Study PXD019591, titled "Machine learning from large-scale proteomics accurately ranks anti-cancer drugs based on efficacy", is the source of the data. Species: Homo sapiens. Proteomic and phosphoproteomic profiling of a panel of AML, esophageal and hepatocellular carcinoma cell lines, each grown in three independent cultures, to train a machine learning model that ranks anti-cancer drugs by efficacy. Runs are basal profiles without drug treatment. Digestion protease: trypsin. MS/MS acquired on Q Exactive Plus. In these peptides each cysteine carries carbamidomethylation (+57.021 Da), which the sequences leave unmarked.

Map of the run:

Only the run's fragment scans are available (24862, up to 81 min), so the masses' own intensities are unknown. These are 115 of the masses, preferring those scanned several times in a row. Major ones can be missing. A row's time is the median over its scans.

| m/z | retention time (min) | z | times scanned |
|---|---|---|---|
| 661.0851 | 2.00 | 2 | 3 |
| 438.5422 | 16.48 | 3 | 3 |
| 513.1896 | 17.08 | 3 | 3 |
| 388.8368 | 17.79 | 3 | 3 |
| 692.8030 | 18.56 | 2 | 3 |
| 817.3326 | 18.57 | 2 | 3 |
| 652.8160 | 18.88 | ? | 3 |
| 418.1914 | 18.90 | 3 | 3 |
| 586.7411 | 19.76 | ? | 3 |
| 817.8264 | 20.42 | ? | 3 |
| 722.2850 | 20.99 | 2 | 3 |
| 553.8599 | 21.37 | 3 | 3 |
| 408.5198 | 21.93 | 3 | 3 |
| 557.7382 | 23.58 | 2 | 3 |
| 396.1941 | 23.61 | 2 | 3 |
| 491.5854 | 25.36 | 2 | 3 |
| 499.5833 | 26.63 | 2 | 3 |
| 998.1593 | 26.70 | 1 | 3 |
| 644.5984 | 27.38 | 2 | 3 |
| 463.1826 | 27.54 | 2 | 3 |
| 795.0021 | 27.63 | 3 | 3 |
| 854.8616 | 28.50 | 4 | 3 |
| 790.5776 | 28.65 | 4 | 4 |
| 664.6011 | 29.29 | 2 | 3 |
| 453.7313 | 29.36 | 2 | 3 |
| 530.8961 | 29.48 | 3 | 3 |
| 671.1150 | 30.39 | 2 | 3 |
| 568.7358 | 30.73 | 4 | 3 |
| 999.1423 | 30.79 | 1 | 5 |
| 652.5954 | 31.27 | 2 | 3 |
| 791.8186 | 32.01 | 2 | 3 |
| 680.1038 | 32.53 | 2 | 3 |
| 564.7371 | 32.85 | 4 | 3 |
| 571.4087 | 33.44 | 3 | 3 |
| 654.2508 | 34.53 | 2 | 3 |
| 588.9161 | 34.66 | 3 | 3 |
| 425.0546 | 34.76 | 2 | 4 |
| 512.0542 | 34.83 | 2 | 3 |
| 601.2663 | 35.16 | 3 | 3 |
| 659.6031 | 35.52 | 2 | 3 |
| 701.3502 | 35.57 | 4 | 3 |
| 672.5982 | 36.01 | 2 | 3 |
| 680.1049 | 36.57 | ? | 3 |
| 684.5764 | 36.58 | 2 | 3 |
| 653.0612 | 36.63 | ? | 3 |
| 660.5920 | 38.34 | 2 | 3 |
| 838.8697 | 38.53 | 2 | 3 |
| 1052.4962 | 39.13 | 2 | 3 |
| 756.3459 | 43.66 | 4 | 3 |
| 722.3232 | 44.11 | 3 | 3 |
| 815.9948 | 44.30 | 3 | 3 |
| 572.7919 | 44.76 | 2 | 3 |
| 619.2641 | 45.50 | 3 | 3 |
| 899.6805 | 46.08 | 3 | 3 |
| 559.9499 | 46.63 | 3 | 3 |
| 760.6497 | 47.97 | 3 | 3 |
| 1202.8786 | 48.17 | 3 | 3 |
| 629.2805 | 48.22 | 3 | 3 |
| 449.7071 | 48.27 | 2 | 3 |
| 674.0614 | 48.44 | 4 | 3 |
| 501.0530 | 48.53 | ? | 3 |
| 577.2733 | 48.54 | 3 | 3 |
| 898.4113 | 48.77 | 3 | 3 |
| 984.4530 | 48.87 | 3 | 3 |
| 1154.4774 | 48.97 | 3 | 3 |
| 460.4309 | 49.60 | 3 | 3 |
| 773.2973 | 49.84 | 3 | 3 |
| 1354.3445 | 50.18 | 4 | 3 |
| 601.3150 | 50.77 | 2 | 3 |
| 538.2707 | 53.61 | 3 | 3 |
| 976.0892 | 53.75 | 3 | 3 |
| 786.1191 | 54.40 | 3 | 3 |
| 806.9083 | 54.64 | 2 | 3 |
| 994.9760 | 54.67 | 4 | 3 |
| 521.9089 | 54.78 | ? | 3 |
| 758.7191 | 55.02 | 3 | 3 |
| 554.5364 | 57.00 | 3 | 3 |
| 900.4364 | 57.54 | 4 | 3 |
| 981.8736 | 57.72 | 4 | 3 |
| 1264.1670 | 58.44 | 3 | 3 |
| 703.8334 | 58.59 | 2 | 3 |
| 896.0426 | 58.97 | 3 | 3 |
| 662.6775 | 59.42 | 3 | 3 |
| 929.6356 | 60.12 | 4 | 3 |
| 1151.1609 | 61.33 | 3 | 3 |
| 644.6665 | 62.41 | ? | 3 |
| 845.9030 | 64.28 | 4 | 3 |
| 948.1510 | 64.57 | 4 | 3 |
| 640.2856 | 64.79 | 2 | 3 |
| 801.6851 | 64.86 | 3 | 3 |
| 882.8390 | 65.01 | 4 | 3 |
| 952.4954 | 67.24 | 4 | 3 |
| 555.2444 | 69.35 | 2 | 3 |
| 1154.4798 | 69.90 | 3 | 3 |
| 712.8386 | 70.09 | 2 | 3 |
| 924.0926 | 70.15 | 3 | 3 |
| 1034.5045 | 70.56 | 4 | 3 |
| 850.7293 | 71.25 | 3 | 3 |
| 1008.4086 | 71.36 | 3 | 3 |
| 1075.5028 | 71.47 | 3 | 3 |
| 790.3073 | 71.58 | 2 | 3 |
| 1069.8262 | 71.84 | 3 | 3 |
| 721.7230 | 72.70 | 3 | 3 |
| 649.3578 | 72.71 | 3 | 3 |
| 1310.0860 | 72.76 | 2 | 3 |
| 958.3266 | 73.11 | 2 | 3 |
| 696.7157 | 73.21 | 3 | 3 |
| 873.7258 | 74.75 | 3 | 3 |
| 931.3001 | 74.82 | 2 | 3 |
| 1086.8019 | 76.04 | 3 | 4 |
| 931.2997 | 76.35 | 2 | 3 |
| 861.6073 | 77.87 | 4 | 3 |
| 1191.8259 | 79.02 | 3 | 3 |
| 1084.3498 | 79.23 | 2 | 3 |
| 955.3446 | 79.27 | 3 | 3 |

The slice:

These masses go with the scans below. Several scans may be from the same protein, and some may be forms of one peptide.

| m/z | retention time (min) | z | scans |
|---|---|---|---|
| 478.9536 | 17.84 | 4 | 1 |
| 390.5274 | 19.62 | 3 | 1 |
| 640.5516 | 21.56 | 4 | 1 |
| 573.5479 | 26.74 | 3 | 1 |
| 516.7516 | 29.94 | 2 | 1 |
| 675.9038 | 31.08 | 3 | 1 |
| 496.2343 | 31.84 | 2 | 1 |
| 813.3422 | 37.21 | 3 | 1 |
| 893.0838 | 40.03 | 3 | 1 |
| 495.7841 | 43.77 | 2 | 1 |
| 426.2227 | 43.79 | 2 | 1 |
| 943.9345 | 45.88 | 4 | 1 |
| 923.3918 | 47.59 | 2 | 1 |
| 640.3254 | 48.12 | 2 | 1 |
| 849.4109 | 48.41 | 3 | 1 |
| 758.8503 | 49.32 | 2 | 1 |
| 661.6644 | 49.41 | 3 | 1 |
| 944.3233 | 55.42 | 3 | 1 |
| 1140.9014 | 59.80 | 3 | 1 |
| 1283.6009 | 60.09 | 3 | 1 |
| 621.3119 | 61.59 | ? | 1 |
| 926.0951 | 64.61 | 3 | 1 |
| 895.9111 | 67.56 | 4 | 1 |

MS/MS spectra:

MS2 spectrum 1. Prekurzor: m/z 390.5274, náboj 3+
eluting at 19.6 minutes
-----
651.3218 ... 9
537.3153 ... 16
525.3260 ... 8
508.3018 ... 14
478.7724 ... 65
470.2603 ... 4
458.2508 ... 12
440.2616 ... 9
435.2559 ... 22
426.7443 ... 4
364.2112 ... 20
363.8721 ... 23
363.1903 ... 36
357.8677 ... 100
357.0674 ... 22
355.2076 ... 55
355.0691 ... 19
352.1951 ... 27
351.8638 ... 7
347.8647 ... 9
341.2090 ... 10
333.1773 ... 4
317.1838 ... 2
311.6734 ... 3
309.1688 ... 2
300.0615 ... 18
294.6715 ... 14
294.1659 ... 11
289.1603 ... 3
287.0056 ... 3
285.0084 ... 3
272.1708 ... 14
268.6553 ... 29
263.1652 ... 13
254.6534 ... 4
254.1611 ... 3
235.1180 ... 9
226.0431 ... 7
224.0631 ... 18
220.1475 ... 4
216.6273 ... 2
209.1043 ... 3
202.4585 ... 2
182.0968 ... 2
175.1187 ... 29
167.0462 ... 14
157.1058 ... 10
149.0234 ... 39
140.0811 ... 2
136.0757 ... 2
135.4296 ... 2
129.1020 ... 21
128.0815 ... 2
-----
Explained peaks: 175.1187 is y1+, 272.1708 is y2+, 525.3260 is y4+, 263.1652 is y4++, 355.2076 is y6++, 294.1659 is b2+, 254.1611 is y2-H2O+, 508.3018 is y4-NH3+, 254.6534 is y4-NH3++, 458.2508 is y8-H3PO4++, 363.1903 is b3-H3PO4+, 182.0968 is b3-H3PO4++, 357.8677 is precursor-H3PO4+++
Candidate peptides: {"RHS[Phospho]PSPRPR": "99%"}
Protein: Serine/arginine repetitive matrix protein 1 (SRRM1, Q8IYB3)

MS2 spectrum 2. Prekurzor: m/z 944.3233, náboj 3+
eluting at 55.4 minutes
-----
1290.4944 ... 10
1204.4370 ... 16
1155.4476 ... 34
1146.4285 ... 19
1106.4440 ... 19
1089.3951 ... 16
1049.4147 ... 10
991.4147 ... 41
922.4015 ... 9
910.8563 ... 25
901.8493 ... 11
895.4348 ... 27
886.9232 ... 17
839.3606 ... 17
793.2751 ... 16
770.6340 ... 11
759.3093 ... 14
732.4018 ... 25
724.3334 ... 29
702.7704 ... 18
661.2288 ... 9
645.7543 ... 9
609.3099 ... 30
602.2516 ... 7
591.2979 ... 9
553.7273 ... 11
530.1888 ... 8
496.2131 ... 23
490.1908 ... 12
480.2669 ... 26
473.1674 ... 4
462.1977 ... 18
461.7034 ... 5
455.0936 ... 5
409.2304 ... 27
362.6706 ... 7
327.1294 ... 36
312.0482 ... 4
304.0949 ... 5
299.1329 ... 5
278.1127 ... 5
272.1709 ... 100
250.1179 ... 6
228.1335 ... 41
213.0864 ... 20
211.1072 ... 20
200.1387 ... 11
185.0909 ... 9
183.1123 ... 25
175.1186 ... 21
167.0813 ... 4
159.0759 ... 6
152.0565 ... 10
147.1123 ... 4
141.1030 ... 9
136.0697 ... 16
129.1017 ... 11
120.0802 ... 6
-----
Explained peaks: 175.1186 is y1+, 272.1709 is y2+, 409.2304 is y3+, 480.2669 is y4+, 609.3099 is y5+, 724.3334 is y6+, 362.6706 is y6++, 839.3606 is y7+, 228.1335 is b2+, 591.2979 is y5-H2O+, 922.4015 is y8-H3PO4+, 461.7034 is y8-H3PO4++, 1089.3951 is y9-H3PO4+, 211.1072 is b2-NH3+, 200.1387 is a2+, 304.0949 is internal GMD, 327.1294 is internal NPD, 490.1908 is internal PDNY
Candidate peptides: {"INPDNYGMDLNS[Phospho]DDS[Phospho]T[Phospho]DDEAHPR": "65%", "INPDNY[Phospho]GMDLNSDDS[Phospho]T[Phospho]DDEAHPR": "35%"}
Too few site-determining ions to place the modification firmly.
Protein: Inner centromere protein (INCENP, Q9NQS7)

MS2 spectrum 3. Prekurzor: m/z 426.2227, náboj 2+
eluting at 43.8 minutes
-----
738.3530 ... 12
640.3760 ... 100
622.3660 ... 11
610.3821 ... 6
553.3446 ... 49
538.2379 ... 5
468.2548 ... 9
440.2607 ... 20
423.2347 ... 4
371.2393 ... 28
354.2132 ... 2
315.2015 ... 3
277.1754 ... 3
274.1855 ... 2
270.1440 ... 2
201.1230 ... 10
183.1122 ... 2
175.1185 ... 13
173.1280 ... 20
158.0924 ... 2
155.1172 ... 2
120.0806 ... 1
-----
Explained peaks: 175.1185 is y1+, 274.1855 is y2+, 371.2393 is y3+, 538.2379 is y4+, 738.3530 is y6+, 201.1230 is b2+, 158.0924 is y1-NH3+, 354.2132 is y3-NH3+, 440.2607 is y4-H3PO4+, 553.3446 is y5-H3PO4+, 277.1754 is y5-H3PO4++, 640.3760 is y6-H3PO4+, 183.1122 is b2-H2O+, 173.1280 is a2+
Candidate peptides: {"ISLS[Phospho]PVR": "50%", "LSLS[Phospho]PVR": "50%"}
I/L variants: identical fragment masses.
Protein: Ubinuclein-2 (UBN2, Q6ZU65) (or a close relative)

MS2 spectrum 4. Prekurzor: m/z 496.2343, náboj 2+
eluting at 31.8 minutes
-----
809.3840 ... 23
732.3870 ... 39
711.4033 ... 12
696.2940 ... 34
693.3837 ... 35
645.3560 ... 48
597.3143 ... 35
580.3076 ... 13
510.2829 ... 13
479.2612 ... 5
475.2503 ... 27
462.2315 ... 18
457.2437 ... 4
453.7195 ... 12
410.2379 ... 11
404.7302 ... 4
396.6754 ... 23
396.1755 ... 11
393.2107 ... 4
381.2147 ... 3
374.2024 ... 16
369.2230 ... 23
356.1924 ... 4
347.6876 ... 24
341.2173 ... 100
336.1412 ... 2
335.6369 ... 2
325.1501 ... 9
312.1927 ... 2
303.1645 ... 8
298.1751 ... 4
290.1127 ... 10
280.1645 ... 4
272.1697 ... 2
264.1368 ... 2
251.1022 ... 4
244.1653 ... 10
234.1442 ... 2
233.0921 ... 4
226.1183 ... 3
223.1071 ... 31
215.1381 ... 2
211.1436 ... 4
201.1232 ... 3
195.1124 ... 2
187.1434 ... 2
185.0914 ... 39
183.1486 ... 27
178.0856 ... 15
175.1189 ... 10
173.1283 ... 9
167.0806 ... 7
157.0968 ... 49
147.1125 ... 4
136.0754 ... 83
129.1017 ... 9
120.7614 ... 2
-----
Explained peaks: 175.1189 is y1+, 272.1697 is y2+, 369.2230 is y3+, 396.1755 is y7++, 201.1232 is b2+, 298.1751 is b3+, 280.1645 is b3-H2O+, 173.1283 is a2+
Candidate peptides: {"LSPSAS[Phospho]PPR": "35%", "LS[Phospho]PSASPPR": "30%", "LSPS[Phospho]ASPPR": "25%"}
Too few site-determining ions to place the modification firmly.
Protein: Serine/arginine repetitive matrix protein 1 (SRRM1, Q8IYB3)

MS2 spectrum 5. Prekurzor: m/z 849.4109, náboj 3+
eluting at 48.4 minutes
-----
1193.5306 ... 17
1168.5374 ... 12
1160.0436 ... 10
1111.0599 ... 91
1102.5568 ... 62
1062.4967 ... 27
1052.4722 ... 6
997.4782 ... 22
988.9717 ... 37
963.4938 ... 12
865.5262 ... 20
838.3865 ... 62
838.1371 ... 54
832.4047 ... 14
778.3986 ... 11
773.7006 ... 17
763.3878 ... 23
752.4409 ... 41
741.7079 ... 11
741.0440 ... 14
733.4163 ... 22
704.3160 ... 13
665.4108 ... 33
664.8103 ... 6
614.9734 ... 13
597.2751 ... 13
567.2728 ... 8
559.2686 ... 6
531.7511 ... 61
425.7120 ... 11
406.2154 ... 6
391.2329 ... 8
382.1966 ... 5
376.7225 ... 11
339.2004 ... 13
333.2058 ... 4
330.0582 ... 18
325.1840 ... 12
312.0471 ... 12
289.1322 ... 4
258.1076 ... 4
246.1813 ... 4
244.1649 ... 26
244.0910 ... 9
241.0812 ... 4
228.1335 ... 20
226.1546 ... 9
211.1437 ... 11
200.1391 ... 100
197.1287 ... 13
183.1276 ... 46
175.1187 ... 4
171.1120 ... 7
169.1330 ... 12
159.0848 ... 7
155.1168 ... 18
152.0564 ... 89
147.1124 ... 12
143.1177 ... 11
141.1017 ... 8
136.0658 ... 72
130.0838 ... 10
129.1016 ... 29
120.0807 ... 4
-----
Explained peaks: 147.1124 is y1+, 244.1649 is y2+, 567.2728 is y4+, 763.3878 is y6+, 382.1966 is y6++, 425.7120 is y7++, 963.4938 is y8+, 1160.0436 is y20++, 773.7006 is y20+++, 228.1335 is b2+, 325.1840 is b3+, 129.1016 is y1-H2O+, 130.0838 is y1-NH3+, 226.1546 is y2-H2O+, 665.4108 is y6-H3PO4+, 333.2058 is y6-H3PO4++, 752.4409 is y7-H3PO4+, 832.4047 is y7-H2O+, 376.7225 is y7-H3PO4++, 865.5262 is y8-H3PO4+, 1111.0599 is y20-H3PO4++, 200.1391 is a2+, 258.1076 is internal AAD, 339.2004 is internal PLQ
Candidate peptides: {"NLPLQNNHTAADMYLSPVRS[Phospho]PK": "90%"}
Protein: Retinoblastoma-associated protein (RB1, P06400)

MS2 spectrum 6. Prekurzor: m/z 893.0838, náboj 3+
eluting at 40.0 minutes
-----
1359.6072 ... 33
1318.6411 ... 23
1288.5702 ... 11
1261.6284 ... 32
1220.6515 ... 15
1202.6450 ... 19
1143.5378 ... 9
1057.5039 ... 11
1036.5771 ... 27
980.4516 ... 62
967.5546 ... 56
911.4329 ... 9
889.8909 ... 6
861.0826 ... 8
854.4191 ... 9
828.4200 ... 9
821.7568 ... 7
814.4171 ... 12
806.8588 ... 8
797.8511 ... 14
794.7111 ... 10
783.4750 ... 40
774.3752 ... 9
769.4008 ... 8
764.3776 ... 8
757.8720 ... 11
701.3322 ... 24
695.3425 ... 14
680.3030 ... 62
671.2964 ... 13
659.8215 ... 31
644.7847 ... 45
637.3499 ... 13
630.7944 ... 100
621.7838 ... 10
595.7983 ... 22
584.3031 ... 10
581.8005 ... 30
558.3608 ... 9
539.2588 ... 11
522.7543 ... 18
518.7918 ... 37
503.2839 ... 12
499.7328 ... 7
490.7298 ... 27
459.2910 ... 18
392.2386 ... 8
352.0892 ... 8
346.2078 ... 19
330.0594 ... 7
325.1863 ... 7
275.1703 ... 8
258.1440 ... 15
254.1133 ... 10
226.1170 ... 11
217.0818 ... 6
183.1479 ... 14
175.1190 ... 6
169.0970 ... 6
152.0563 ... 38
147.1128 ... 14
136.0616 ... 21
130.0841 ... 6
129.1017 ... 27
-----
Explained peaks: 147.1128 is y1+, 275.1703 is y2+, 346.2078 is y3+, 459.2910 is y4+, 558.3608 is y5+, 783.4750 is y7+, 392.2386 is y7++, 967.5546 is y9+, 1318.6411 is y12+, 659.8215 is y12++, 695.3425 is y13++, 217.0818 is b2+, 774.3752 is b7+, 911.4329 is b8+, 1288.5702 is b11+, 644.7847 is b11++, 1359.6072 is b12+, 680.3030 is b12++, 129.1017 is y1-H2O+, 130.0841 is y1-NH3+, 258.1440 is y2-NH3+, 1036.5771 is y10-H3PO4+, 518.7918 is y10-H3PO4++, 1220.6515 is y12-H3PO4+, 980.4516 is b9-H3PO4+, 490.7298 is b9-H3PO4++, 539.2588 is b10-H3PO4++, 595.7983 is b11-H3PO4++, 1261.6284 is b12-H3PO4+, 671.2964 is b12-H2O++, 806.8588 is b15-H3PO4++, 169.0970 is internal AP, 226.1170 is internal PQ, 325.1863 is internal PQV, 352.0892 is internal PSS[Phospho]
Candidate peptides: {"TDSQSVRHS[Phospho]PIAPSS[Phospho]PSPQVLAQK": "95%"}
Protein: Inner centromere protein (INCENP, Q9NQS7)

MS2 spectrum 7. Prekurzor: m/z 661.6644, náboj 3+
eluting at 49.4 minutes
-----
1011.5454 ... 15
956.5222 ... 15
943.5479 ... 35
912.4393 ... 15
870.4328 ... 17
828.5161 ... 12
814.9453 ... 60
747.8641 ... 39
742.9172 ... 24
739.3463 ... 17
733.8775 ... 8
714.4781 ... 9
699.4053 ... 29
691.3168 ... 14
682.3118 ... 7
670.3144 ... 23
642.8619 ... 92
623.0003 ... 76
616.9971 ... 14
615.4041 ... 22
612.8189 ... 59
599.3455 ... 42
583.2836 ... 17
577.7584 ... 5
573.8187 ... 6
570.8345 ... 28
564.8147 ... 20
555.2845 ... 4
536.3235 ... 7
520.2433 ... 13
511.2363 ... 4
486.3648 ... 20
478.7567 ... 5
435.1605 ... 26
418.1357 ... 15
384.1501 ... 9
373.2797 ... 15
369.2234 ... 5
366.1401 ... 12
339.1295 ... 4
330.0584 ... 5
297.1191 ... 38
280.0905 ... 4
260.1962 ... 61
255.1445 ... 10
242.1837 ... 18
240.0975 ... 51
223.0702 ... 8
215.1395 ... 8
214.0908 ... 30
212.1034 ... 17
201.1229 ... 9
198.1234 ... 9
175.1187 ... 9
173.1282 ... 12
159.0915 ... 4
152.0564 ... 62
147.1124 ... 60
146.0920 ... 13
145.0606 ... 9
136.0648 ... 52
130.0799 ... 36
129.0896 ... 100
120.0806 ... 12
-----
Explained peaks: 147.1124 is y1+, 260.1962 is y2+, 373.2797 is y3+, 486.3648 is y4+, 615.4041 is y5+, 714.4781 is y6+, 828.5161 is y7+, 943.5479 is y8+, 536.3235 is y9++, 242.1837 is y2-H2O+, 570.8345 is y10-H3PO4++, 599.3455 is y11-H3PO4++, 642.8619 is y12-H3PO4++, 699.4053 is y13-H3PO4++, 742.9172 is y14-H3PO4++, 814.9453 is y16-H3PO4++, 240.0975 is b2-NH3+, 297.1191 is b3-NH3+, 384.1501 is b4-NH3+, 583.2836 is b6-H2O+, 670.3144 is b7-H2O+, 145.0606 is internal GS, 173.1282 is internal SL-CO, 201.1229 is internal SL
Candidate peptides: {"QQGSSLSGS[Phospho]KDNVELILK": "98%"}
Protein: ARF GTPase-activating protein GIT2 (GIT2, Q14161)

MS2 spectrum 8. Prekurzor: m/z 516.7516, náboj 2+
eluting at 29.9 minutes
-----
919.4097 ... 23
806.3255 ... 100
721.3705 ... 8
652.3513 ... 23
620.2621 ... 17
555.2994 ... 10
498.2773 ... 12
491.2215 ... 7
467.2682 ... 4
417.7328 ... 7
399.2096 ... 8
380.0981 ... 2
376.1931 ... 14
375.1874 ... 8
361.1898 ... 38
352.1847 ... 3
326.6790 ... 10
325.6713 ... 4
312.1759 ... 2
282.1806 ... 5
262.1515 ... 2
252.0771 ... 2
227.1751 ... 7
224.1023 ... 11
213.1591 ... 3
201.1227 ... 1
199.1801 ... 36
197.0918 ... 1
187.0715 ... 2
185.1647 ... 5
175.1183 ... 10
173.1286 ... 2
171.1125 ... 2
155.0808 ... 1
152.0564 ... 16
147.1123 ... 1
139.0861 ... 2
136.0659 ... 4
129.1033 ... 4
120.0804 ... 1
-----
Explained peaks: 175.1183 is y1+, 262.1515 is y2+, 376.1931 is y3+, 491.2215 is y4+, 620.2621 is y5+, 806.3255 is y7+, 919.4097 is y8+, 227.1751 is b2+, 199.1801 is a2+, 171.1125 is internal LG, 187.0715 is internal GE
Candidate peptides: {"ILGEEDNSR": "99%"}
Protein: Serpin B8 (SERPINB8, P50452)

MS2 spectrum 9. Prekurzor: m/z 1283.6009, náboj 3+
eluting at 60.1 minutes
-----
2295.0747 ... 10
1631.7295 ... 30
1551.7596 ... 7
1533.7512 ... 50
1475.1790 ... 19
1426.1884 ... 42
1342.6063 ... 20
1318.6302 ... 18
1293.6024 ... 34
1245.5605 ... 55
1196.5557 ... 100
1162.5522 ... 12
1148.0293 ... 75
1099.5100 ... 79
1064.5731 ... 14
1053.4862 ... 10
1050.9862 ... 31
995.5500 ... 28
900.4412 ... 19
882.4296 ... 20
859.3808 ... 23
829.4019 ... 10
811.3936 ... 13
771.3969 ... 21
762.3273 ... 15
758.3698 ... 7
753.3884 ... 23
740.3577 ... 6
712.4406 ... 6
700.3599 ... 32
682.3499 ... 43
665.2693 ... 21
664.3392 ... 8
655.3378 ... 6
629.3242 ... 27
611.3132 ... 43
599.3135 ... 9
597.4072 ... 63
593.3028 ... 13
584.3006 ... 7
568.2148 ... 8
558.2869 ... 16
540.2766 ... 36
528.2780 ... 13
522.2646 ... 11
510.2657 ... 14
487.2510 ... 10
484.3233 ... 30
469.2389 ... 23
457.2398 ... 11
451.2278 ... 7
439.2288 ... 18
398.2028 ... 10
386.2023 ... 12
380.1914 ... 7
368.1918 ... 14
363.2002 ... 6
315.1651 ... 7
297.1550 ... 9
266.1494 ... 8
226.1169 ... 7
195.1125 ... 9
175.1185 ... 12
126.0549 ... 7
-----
Explained peaks: 175.1185 is y1+, 484.3233 is y4+, 597.4072 is y5+, 712.4406 is y6+, 995.5500 is y9+, 1162.5522 is y10+, 1631.7295 is y14+, 1245.5605 is y22++, 1342.6063 is y24++, 1475.1790 is y27++, 487.2510 is b6+, 558.2869 is b7+, 629.3242 is b8+, 700.3599 is b9+, 771.3969 is b10+, 900.4412 is b11+, 1064.5731 is y10-H3PO4+, 1533.7512 is y14-H3PO4+, 1050.9862 is y19-H3PO4++, 1099.5100 is y20-H3PO4++, 2295.0747 is y21-H3PO4+, 1196.5557 is y22-H3PO4++, 1426.1884 is y27-H3PO4++, 226.1169 is b3-H2O+, 398.2028 is b5-H2O+, 469.2389 is b6-H2O+, 540.2766 is b7-H2O+, 611.3132 is b8-H2O+, 682.3499 is b9-H2O+, 753.3884 is b10-H2O+, 882.4296 is b11-H2O+, 195.1125 is internal PP, 266.1494 is internal PPA, 315.1651 is internal AATA, 363.2002 is internal PPAP
Candidate peptides: {"TAATAAAAAAEPPAPPPPPPPEEDPEQDS[Phospho]GPEDLPLVR": "90%"}
Protein: Retinoblastoma-associated protein (RB1, P06400)

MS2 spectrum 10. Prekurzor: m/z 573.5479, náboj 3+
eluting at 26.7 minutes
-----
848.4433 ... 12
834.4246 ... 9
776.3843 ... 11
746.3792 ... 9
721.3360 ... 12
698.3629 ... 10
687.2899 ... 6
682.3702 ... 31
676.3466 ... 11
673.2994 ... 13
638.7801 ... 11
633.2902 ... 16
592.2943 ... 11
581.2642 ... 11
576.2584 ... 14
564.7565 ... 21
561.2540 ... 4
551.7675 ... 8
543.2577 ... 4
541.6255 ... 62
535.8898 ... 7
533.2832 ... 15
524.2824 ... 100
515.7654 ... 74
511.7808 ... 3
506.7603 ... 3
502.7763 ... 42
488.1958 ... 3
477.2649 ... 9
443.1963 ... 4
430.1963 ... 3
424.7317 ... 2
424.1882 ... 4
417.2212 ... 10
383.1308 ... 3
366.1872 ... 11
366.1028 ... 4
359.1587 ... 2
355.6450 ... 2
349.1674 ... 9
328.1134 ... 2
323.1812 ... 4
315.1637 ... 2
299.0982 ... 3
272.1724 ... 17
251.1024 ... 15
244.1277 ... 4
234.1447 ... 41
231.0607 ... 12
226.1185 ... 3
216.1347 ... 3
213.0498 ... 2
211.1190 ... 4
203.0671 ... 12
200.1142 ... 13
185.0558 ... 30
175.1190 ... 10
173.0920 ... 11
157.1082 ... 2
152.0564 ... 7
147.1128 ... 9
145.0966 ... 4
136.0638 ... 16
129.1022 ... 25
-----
Explained peaks: 147.1128 is y1+, 234.1447 is y2+, 349.1674 is y3+, 477.2649 is y4+, 592.2943 is y5+, 721.3360 is y6+, 834.4246 is y7+, 231.0607 is b2+, 129.1022 is y1-H2O+, 216.1347 is y2-H2O+, 581.2642 is y10-H3PO4++, 638.7801 is y11-H3PO4++, 213.0498 is b2-H2O+, 203.0671 is a2+
Candidate peptides: {"DDNDS[Phospho]EELEDKDSK": "99%"}
Protein: Eukaryotic translation initiation factor 5B (EIF5B, O60841)

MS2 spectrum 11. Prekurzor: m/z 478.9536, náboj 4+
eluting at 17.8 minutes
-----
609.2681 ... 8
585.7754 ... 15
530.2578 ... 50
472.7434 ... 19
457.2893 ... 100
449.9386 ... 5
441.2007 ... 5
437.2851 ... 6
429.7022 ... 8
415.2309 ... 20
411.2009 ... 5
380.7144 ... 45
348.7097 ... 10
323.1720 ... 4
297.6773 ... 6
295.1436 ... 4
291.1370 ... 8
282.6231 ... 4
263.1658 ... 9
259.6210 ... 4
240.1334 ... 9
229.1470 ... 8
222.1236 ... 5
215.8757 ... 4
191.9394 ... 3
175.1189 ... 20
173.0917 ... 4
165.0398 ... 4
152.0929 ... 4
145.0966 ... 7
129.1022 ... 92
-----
Explained peaks: 175.1189 is y1+, 457.2893 is y4+, 229.1470 is y4++, 415.2309 is y7++, 472.7434 is y8++, 530.2578 is y9++, 348.7097 is y6-H2O++, 585.7754 is y10-H2O++, 240.1334 is b2-H2O+, 411.2009 is b4-H2O+
Candidate peptides: {"EKNGS[Phospho]EEDDDEKPGKR": "90%"}
Protein: Ubinuclein-2 (UBN2, Q6ZU65)

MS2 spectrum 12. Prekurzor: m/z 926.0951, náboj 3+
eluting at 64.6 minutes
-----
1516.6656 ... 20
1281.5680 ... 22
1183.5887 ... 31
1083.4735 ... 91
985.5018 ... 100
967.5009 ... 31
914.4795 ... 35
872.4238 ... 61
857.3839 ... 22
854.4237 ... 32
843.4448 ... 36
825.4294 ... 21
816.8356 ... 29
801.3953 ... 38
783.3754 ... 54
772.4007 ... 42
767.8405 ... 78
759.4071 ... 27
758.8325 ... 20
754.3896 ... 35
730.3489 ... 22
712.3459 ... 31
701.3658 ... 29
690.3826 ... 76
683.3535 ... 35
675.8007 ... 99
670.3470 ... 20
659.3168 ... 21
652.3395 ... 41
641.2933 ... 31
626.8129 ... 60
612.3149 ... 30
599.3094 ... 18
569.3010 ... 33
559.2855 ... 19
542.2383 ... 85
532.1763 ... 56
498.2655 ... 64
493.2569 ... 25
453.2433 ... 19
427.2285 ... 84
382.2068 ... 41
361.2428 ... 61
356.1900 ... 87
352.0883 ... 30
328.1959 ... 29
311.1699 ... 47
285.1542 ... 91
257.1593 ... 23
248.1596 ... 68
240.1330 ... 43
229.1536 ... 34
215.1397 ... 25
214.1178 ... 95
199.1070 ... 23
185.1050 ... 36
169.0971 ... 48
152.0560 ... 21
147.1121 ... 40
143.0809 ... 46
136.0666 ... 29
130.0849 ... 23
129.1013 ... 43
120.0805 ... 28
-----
Explained peaks: 147.1121 is y1+, 248.1596 is y2+, 361.2428 is y3+, 690.3826 is y6+, 1281.5680 is y11+, 641.2933 is y11++, 143.0809 is b2+, 214.1178 is b3+, 285.1542 is b4+, 356.1900 is b5+, 427.2285 is b6+, 498.2655 is b7+, 569.3010 is b8+, 670.3470 is b9+, 801.3953 is b10+, 872.4238 is b11+, 985.5018 is b12+, 129.1013 is y1-H2O+, 130.0849 is y1-NH3+, 759.4071 is y7-H2O+, 493.2569 is y9-H2O++, 1183.5887 is y11-H3PO4+, 675.8007 is y12-H3PO4++, 652.3395 is b9-H2O+, 783.3754 is b10-H2O+, 967.5009 is b12-H2O+, 257.1593 is a4+, 328.1959 is a5+, 199.1070 is internal PT, 215.1397 is internal LT, 352.0883 is internal SS[Phospho]P
Candidate peptides: {"AAAAAAAATMALAAP[Oxidation]SS[Phospho]PT[Phospho]PESPTMLTK via the M+1 peak": "65%", "AAAAAAAATM[Oxidation]ALAAPSS[Phospho]PT[Phospho]PESPTMLTK via the M+1 peak": "20%"}
Too few site-determining ions to place the modification firmly.
Protein: Inner centromere protein (INCENP, Q9NQS7)

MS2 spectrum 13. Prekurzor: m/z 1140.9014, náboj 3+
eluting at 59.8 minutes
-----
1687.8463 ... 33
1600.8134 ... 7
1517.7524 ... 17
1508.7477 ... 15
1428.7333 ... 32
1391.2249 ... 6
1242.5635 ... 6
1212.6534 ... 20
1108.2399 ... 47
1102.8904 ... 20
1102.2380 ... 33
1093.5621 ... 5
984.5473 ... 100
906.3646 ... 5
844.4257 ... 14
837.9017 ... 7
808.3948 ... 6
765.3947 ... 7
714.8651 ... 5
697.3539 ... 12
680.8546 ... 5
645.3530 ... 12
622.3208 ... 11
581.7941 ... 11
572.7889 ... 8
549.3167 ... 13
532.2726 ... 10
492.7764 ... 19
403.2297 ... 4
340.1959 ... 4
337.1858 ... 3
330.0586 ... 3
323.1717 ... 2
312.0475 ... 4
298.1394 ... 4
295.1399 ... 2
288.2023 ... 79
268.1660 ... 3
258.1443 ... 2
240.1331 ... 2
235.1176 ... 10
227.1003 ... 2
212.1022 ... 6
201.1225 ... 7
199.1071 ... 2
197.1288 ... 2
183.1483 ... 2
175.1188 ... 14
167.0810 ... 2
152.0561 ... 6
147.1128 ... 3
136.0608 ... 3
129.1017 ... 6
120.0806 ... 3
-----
Explained peaks: 175.1188 is y1+, 288.2023 is y2+, 403.2297 is y3+, 532.2726 is y4+, 645.3530 is y5+, 984.5473 is y8+, 492.7764 is y8++, 549.3167 is y9++, 1212.6534 is y10+, 1428.7333 is y12+, 714.8651 is y12++, 765.3947 is y13++, 1600.8134 is y14+, 1687.8463 is y15+, 844.4257 is y15++, 298.1394 is b3-H3PO4+, 906.3646 is b8-H2O+, 1093.5621 is b11-H3PO4+, 201.1225 is a2+, 1108.2399 is precursor-H3PO4+++, 199.1071 is internal TP, 212.1022 is internal PN, 240.1331 is internal GLS-H2O, 258.1443 is internal GLS, 268.1660 is internal PGL, 340.1959 is internal PNK, 697.3539 is internal PNKIED
Candidate peptides: {"EVS[Phospho]SRPSTPGLSVVSGISATSEDIPNKIEDLR": "30%", "EVSS[Phospho]RPSTPGLSVVSGISATSEDIPNKIEDLR": "25%", "EVSSRPST[Phospho]PGLSVVSGISATSEDIPNKIEDLR": "20%", "EVSSRPS[Phospho]TPGLSVVSGISATSEDIPNKIEDLR": "15%"}
Too few site-determining ions to place the modification firmly.
Protein: GTPase-activating protein and VPS9 domain-containing protein 1 (GAPVD1, Q14C86)

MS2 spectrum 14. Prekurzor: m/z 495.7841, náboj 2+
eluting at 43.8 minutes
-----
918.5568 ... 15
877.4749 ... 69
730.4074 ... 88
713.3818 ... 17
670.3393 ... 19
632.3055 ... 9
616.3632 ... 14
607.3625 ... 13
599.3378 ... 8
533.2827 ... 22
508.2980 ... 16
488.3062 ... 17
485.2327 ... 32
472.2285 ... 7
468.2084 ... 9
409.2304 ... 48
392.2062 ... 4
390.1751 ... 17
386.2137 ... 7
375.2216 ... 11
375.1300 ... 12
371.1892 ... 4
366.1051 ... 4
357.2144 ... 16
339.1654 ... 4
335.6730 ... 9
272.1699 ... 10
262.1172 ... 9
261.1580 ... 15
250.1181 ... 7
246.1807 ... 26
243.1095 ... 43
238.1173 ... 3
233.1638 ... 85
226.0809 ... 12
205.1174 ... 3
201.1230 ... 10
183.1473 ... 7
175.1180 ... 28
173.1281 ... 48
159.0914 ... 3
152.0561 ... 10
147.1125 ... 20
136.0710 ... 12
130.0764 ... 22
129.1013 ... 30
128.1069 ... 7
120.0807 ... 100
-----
Explained peaks: 147.1125 is y1+, 246.1807 is y2+, 375.2216 is y3+, 488.3062 is y4+, 616.3632 is y5+, 730.4074 is y6+, 877.4749 is y7+, 261.1580 is b2+, 129.1013 is y1-H2O+, 357.2144 is y3-H2O+, 599.3378 is y5-NH3+, 713.3818 is y6-NH3+, 233.1638 is a2+, 243.1095 is internal NQ, 262.1172 is internal FN, 371.1892 is internal QLE, 390.1751 is internal FNQ, 485.2327 is internal NQLE, 120.0807 is immonium F
Candidate peptides: {"IFNQLEVK": "99%"}
Protein: Serine/arginine repetitive matrix protein 1 (SRRM1, Q8IYB3)

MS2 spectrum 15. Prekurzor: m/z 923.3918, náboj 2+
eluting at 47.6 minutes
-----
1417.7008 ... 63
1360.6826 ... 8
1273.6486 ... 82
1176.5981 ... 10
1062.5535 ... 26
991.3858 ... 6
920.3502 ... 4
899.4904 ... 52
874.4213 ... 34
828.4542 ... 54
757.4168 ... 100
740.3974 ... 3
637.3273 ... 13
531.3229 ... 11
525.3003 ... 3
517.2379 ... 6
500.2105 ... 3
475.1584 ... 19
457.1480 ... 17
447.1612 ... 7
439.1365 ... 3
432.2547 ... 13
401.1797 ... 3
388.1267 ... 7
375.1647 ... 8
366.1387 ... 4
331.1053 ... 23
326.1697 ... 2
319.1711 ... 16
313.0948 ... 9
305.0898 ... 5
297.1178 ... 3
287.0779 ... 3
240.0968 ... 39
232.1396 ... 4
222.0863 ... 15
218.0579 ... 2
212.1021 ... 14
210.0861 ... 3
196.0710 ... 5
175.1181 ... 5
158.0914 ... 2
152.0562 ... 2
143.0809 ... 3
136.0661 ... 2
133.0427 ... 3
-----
Explained peaks: 175.1181 is y1+, 232.1396 is y2+, 319.1711 is y3+, 432.2547 is y4+, 531.3229 is y5+, 757.4168 is y7+, 828.4542 is y8+, 899.4904 is y9+, 1062.5535 is y10+, 1176.5981 is y11+, 1273.6486 is y12+, 637.3273 is y12++, 1360.6826 is y13+, 1417.7008 is y14+, 158.0914 is y1-NH3+, 740.3974 is y7-NH3+, 331.1053 is b3-H3PO4+, 388.1267 is b4-H3PO4+, 475.1584 is b5-H3PO4+, 920.3502 is b9-H3PO4+, 991.3858 is b10-H3PO4+, 143.0809 is internal AA, 212.1021 is internal PN, 218.0579 is internal CG, 287.0779 is internal CGS-H2O, 305.0898 is internal CGS, 326.1697 is internal PEV, 375.1647 is internal PNY, 517.2379 is internal PNYAA, 133.0427 is immonium C(cam)
Candidate peptides: {"TS[Phospho]CGSPNYAAPEVISGR": "55%", "T[Phospho]SCGSPNYAAPEVISGR": "40%"}
Too few site-determining ions to place the modification firmly.
Protein: 5'-AMP-activated protein kinase catalytic subunit alpha-1 (PRKAA1, Q13131) (or a close relative)

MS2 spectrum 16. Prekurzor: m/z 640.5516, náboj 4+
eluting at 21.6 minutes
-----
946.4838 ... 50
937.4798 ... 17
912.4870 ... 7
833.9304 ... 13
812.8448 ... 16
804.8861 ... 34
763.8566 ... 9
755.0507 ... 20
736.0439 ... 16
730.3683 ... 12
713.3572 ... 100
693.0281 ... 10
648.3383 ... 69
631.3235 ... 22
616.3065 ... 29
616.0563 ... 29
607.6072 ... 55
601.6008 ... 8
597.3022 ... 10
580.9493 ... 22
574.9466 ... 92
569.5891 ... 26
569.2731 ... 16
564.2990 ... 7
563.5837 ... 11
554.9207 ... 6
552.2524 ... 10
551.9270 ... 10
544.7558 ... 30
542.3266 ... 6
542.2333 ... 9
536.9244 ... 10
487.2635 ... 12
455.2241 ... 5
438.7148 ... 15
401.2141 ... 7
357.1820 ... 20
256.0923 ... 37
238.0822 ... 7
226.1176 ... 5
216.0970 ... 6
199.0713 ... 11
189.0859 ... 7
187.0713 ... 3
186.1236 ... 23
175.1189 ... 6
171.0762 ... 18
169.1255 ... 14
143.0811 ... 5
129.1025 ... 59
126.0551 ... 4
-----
Explained peaks: 175.1189 is y1+, 487.2635 is y4+, 616.3065 is y5+, 713.3572 is y6+, 357.1820 is y6++, 912.4870 is y8+, 564.2990 is y10++, 648.3383 is y12++, 833.9304 is y16++, 946.4838 is y18++, 631.3235 is y18+++, 693.0281 is y20+++, 736.0439 is y21+++, 755.0507 is y22+++, 937.4798 is y18-H2O++, 199.0713 is b2-H3PO4+, 256.0923 is b3-H3PO4+, 616.0563 is precursor-H3PO4++++, 186.1236 is internal GK, 187.0713 is internal EG, 216.0970 is internal SQ, 226.1176 is internal PQ, 455.2241 is internal PASQA, 597.3022 is internal PQGEGK
Candidate peptides: {"S[Phospho]EGEGKPQGEGKPASQAKPESQPR": "99%"}
Protein: Transcription elongation factor A protein-like 3 (TCEAL3, Q969E4)

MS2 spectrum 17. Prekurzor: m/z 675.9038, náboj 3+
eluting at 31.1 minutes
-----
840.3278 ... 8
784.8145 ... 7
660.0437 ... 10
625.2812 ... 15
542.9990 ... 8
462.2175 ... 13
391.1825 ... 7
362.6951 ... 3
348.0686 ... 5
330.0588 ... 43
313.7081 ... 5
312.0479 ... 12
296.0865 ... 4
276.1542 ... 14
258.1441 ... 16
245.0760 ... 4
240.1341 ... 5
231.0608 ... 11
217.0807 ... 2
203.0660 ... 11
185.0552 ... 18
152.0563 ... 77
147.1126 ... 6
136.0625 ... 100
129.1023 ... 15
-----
Explained peaks: 147.1126 is y1+, 276.1542 is y2+, 391.1825 is y3+, 462.2175 is y4+, 625.2812 is y5+, 231.0608 is b2+, 129.1023 is y1-H2O+, 258.1441 is y2-H2O+, 784.8145 is y13-H3PO4++, 203.0660 is a2+
Candidate peptides: {"DDES[Phospho]DEKEDEEYADEK": "90%"}
Protein: 17S U2 SnRNP complex component HTATSF1 (HTATSF1, O43719)

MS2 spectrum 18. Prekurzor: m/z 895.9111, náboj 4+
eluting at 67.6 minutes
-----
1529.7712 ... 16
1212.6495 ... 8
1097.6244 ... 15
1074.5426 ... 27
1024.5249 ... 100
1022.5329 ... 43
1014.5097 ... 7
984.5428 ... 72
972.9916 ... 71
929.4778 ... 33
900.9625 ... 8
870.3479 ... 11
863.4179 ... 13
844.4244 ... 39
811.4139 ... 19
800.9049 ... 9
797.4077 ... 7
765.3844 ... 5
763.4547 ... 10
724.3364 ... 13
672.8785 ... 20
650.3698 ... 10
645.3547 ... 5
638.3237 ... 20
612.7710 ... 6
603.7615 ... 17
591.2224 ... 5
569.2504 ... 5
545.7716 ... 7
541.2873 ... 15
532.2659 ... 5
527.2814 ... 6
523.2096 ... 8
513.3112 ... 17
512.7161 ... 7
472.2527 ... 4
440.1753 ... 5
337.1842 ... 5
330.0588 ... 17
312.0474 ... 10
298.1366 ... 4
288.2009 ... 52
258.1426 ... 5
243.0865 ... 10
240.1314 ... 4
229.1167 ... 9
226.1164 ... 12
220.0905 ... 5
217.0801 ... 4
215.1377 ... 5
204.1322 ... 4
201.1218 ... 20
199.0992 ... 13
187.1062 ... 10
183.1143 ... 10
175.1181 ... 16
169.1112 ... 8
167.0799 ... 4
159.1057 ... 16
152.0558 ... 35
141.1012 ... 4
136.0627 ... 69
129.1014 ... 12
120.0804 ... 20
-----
Explained peaks: 175.1181 is y1+, 288.2009 is y2+, 532.2659 is y4+, 645.3547 is y5+, 984.5428 is y8+, 1097.6244 is y9+, 1212.6495 is y10+, 1529.7712 is y13+, 765.3844 is y13++, 800.9049 is y14++, 844.4244 is y15++, 900.9625 is y16++, 929.4778 is y17++, 972.9916 is y18++, 1022.5329 is y19++, 229.1167 is b2+, 298.1366 is b3-H3PO4+, 638.3237 is b6-H3PO4+, 201.1218 is a2+, 187.1062 is internal VS, 217.0801 is internal SE, 240.1314 is internal SGI-H2O, 258.1426 is internal SGI
Candidate peptides: {"EVS[Phospho]SRPST[Phospho]PGLS[Phospho]VVSGISATSEDIPNKIEDLR": "15%", "EVS[Phospho]SRPS[Phospho]T[Phospho]PGLSVVSGISATSEDIPNKIEDLR": "15%", "EVSS[Phospho]RPST[Phospho]PGLS[Phospho]VVSGISATSEDIPNKIEDLR": "10%", "EVSS[Phospho]RPS[Phospho]T[Phospho]PGLSVVSGISATSEDIPNKIEDLR": "10%"}
Too few site-determining ions to place the modification firmly.
Protein: GTPase-activating protein and VPS9 domain-containing protein 1 (GAPVD1, Q14C86), if the peptide is right

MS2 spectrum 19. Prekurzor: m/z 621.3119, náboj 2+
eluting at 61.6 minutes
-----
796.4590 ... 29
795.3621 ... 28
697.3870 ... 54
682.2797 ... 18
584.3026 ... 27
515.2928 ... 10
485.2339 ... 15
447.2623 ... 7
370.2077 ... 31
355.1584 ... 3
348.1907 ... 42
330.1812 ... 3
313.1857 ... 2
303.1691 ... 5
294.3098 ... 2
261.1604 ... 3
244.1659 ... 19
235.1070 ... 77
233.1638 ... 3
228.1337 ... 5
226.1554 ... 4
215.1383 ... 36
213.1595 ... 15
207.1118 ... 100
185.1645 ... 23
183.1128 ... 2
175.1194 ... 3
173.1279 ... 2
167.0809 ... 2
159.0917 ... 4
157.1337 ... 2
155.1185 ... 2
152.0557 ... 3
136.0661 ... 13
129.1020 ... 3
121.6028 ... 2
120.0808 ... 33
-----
Explained peaks: 244.1659 is y2+, 682.2797 is y6+, 795.3621 is y7+, 235.1070 is b2+, 348.1907 is b3+, 447.2623 is b4+, 129.1020 is y1-H2O+, 226.1554 is y2-H2O+, 313.1857 is y3-H3PO4+, 370.2077 is y4-H3PO4+, 485.2339 is y5-H3PO4+, 584.3026 is y6-H3PO4+, 697.3870 is y7-H3PO4+, 796.4590 is y8-H3PO4+, 330.1812 is b3-H2O+, 207.1118 is a2+, 185.1645 is internal LV-CO, 213.1595 is internal LV, 233.1638 is internal FL-CO, 261.1604 is internal FL, 120.0808 is immonium F
Candidate peptides: {"SFLVIVDGS[Phospho]PK": "99%"}
Protein: GDNF-inducible zinc finger protein 1 (GZF1, Q9H116)

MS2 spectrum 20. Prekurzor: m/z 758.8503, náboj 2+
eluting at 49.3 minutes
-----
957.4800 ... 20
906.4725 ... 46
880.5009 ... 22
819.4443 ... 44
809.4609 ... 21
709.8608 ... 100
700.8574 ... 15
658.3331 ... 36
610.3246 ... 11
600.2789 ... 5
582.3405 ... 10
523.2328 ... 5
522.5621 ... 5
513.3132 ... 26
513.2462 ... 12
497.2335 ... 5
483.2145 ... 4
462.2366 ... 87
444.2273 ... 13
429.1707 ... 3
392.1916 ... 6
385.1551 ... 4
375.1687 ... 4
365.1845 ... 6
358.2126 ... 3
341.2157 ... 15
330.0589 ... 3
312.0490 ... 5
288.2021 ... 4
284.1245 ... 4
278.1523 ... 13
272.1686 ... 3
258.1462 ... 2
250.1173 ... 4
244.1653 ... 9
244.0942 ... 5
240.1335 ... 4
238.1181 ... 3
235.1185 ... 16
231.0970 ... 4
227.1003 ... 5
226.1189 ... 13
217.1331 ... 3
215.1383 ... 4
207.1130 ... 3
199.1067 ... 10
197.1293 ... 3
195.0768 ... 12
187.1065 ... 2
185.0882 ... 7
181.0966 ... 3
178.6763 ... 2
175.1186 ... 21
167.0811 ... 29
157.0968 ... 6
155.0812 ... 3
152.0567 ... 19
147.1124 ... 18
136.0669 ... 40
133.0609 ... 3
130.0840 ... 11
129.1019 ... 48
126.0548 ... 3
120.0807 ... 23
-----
Explained peaks: 147.1124 is y1+, 278.1523 is y2+, 365.1845 is y3+, 462.2366 is y4+, 819.4443 is y7+, 906.4725 is y8+, 129.1019 is y1-H2O+, 130.0840 is y1-NH3+, 444.2273 is y4-H2O+, 385.1551 is b4-H3PO4+, 513.2462 is b5-H3PO4+, 600.2789 is b6-H3PO4+, 957.4800 is b9-H3PO4+, 709.8608 is precursor-H3PO4++, 358.2126 is internal PFL, 120.0807 is immonium F
Candidate peptides: {"MS[Phospho]PSKSPFLPSMK": "60%", "MSPS[Phospho]KSPFLPSMK": "40%"}
Too few site-determining ions to place the modification firmly.
Protein: AT-rich interactive domain-containing protein 1B (ARID1B, Q8NFD5)

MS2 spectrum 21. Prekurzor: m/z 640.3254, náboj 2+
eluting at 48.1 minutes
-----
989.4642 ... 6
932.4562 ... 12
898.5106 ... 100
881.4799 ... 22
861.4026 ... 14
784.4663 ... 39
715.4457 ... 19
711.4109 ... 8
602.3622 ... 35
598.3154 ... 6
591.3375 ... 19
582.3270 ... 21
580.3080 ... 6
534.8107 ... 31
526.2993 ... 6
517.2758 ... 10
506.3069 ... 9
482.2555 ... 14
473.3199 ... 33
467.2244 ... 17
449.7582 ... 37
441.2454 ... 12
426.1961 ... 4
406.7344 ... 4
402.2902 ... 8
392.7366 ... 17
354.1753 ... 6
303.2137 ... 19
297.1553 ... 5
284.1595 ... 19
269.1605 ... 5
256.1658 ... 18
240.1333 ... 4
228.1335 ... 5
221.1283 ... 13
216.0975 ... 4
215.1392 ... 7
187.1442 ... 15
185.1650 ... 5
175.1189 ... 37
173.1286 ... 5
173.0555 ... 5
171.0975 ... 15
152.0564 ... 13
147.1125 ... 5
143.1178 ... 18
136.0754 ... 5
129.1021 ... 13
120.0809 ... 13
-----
Explained peaks: 175.1189 is y1+, 303.2137 is y2+, 473.3199 is y4+, 602.3622 is y5+, 715.4457 is y6+, 284.1595 is b3+, 784.4663 is y7-H3PO4+, 392.7366 is y7-H3PO4++, 898.5106 is y8-H3PO4+, 449.7582 is y8-H3PO4++, 534.8107 is y10-H3PO4++, 467.2244 is b5-H3PO4+, 580.3080 is b6-H3PO4+, 256.1658 is a3+, 591.3375 is precursor-H3PO4++, 228.1335 is internal LN
Candidate peptides: {"[Acetyl]-AGLNS[Phospho]LEAVKR": "99%"}
Protein: Tropomyosin alpha-4 chain (TPM4, P67936)

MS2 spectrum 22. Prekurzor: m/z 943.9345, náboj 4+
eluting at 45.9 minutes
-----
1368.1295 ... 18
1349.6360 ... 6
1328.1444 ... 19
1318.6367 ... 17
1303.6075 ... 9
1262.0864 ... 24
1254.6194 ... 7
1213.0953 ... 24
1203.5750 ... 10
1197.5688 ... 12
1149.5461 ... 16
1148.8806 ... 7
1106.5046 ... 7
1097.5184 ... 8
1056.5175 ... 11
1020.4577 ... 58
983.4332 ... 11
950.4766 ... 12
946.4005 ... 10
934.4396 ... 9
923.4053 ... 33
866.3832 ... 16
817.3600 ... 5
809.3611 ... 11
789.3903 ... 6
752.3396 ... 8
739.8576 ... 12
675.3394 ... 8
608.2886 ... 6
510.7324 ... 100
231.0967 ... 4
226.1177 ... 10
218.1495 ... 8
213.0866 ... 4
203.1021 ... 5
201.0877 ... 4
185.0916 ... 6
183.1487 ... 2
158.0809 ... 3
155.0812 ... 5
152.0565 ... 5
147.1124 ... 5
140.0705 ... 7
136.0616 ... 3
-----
Explained peaks: 147.1124 is y1+, 218.1495 is y2+, 608.2886 is y6+, 752.3396 is y8+, 809.3611 is y9+, 866.3832 is y10+, 923.4053 is y11+, 1020.4577 is y12+, 510.7324 is y12++, 983.4332 is y20++, 1106.5046 is y32+++, 231.0967 is b2+, 934.4396 is y20-H3PO4++, 213.0866 is b2-H2O+, 1203.5750 is b21-H2O++, 1303.6075 is b23-H2O++, 1328.1444 is b24-H3PO4++, 1368.1295 is b24-H2O++, 203.1021 is a2+, 155.0812 is internal PG, 201.0877 is internal AE, 226.1177 is internal PQ
Candidate peptides: {"ETPQGELRPEVVEDEVPRS[Phospho]PVAEEPGGGGSSSSEAK": "90%"}
Protein: SH3 domain-binding protein 5-like (SH3BP5L, Q7L8J4)

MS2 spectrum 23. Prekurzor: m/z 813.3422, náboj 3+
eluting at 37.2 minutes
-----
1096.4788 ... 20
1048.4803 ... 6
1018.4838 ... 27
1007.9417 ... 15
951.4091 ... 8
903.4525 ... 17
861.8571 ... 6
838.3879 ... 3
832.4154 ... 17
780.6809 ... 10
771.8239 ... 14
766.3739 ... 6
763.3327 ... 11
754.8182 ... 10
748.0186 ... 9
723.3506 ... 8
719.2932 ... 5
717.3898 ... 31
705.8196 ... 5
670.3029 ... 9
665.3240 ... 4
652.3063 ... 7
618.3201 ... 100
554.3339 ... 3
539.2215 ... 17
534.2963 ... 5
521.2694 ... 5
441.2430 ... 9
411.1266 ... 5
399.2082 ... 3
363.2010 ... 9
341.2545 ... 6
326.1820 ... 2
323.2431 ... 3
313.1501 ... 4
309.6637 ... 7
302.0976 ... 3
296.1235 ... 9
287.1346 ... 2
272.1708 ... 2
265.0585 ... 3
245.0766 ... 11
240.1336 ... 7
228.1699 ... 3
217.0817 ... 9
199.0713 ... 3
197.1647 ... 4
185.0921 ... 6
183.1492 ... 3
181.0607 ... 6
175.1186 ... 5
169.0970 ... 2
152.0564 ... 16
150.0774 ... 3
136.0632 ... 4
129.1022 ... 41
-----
Explained peaks: 175.1186 is y1+, 363.2010 is y3+, 521.2694 is y5+, 618.3201 is y6+, 309.6637 is y6++, 717.3898 is y7+, 832.4154 is y8+, 903.4525 is y9+, 1018.4838 is y10+, 228.1699 is b2+, 341.2545 is b3+, 323.2431 is b3-H2O+, 719.2932 is b12-H3PO4++, 754.8182 is b13-H3PO4++, 861.8571 is b15-H3PO4++, 780.6809 is precursor-H3PO4+++, 217.0817 is internal ED-CO, 245.0766 is internal ED, 302.0976 is internal DAD
Candidate peptides: {"KVLS[Phospho]DS[Phospho]EDEEKDADVPGTSTR": "90%"}
Protein: PH-interacting protein (PHIP, Q8WWQ0)

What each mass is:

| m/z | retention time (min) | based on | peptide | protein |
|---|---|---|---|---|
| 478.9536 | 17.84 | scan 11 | EKNGS[Phospho]EEDDDEKPGKR | UBN2 |
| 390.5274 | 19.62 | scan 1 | RHS[Phospho]PSPRPR | SRRM1 |
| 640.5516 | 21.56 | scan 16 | S[Phospho]EGEGKPQGEGKPASQAKPESQPR | TCEAL3 |
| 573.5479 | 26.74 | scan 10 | DDNDS[Phospho]EELEDKDSK | EIF5B |
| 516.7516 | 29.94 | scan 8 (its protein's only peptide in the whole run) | ILGEEDNSR | SERPINB8 (rests on one peptide) |
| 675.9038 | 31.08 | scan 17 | DDES[Phospho]DEKEDEEYADEK | HTATSF1 |
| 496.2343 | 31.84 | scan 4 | LSPSAS[Phospho]PPR (site uncertain) | SRRM1 |
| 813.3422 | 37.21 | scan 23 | KVLS[Phospho]DS[Phospho]EDEEKDADVPGTSTR | PHIP |
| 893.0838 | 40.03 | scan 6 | TDSQSVRHS[Phospho]PIAPSS[Phospho]PSPQVLAQK | INCENP |
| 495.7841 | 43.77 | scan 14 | IFNQLEVK | SRRM1 |
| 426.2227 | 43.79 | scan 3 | ISLS[Phospho]PVR (I or L uncertain) | UBN2 (or a close relative) |
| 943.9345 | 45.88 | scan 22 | ETPQGELRPEVVEDEVPRS[Phospho]PVAEEPGGGGSSSSEAK | SH3BP5L |
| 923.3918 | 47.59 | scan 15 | TS[Phospho]CGSPNYAAPEVISGR (site uncertain) | PRKAA1 (or a close relative) |
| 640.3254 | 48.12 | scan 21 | [Acetyl]-AGLNS[Phospho]LEAVKR | TPM4 |
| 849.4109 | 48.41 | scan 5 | NLPLQNNHTAADMYLSPVRS[Phospho]PK | RB1 |
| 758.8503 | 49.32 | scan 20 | MS[Phospho]PSKSPFLPSMK (site uncertain) | ARID1B |
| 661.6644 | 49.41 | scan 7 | QQGSSLSGS[Phospho]KDNVELILK | GIT2 |
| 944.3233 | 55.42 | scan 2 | INPDNYGMDLNS[Phospho]DDS[Phospho]T[Phospho]DDEAHPR (site uncertain) | INCENP |
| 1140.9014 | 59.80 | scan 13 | EVS[Phospho]SRPSTPGLSVVSGISATSEDIPNKIEDLR (site uncertain) | GAPVD1 |
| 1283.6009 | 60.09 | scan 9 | TAATAAAAAAEPPAPPPPPPPEEDPEQDS[Phospho]GPEDLPLVR | RB1 |
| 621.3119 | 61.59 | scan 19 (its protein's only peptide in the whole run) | SFLVIVDGS[Phospho]PK | GZF1 (rests on one peptide) |
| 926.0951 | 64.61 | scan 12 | AAAAAAAATMALAAP[Oxidation]SS[Phospho]PT[Phospho]PESPTMLTK via the M+1 peak (site uncertain) | INCENP |
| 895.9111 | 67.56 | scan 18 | EVS[Phospho]SRPST[Phospho]PGLS[Phospho]VVSGISATSEDIPNKIEDLR (only a guess) | GAPVD1, if the peptide is right |

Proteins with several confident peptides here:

- Scans 1, 4 and 14: 3 peptides of Serine/arginine repetitive matrix protein 1 (SRRM1, Q8IYB3). These scans cover residues 71-78, 388-396 and 681-689 of its 904 residues.
- Scans 2, 6 and 12: 3 peptides of Inner centromere protein (INCENP, Q9NQS7). These scans cover residues 127-154, 298-321 and 817-839 of its 918 residues.
- Scans 3 and 11: 2 peptides of Ubinuclein-2 (UBN2, Q6ZU65). These scans cover residues 10-16 and 580-595 of its 1347 residues. 1 of the peptides could also come from a close relative.
- Scans 5 and 9: 2 peptides of Retinoblastoma-associated protein (RB1, P06400). These scans cover residues 9-46 and 593-614 of its 928 residues.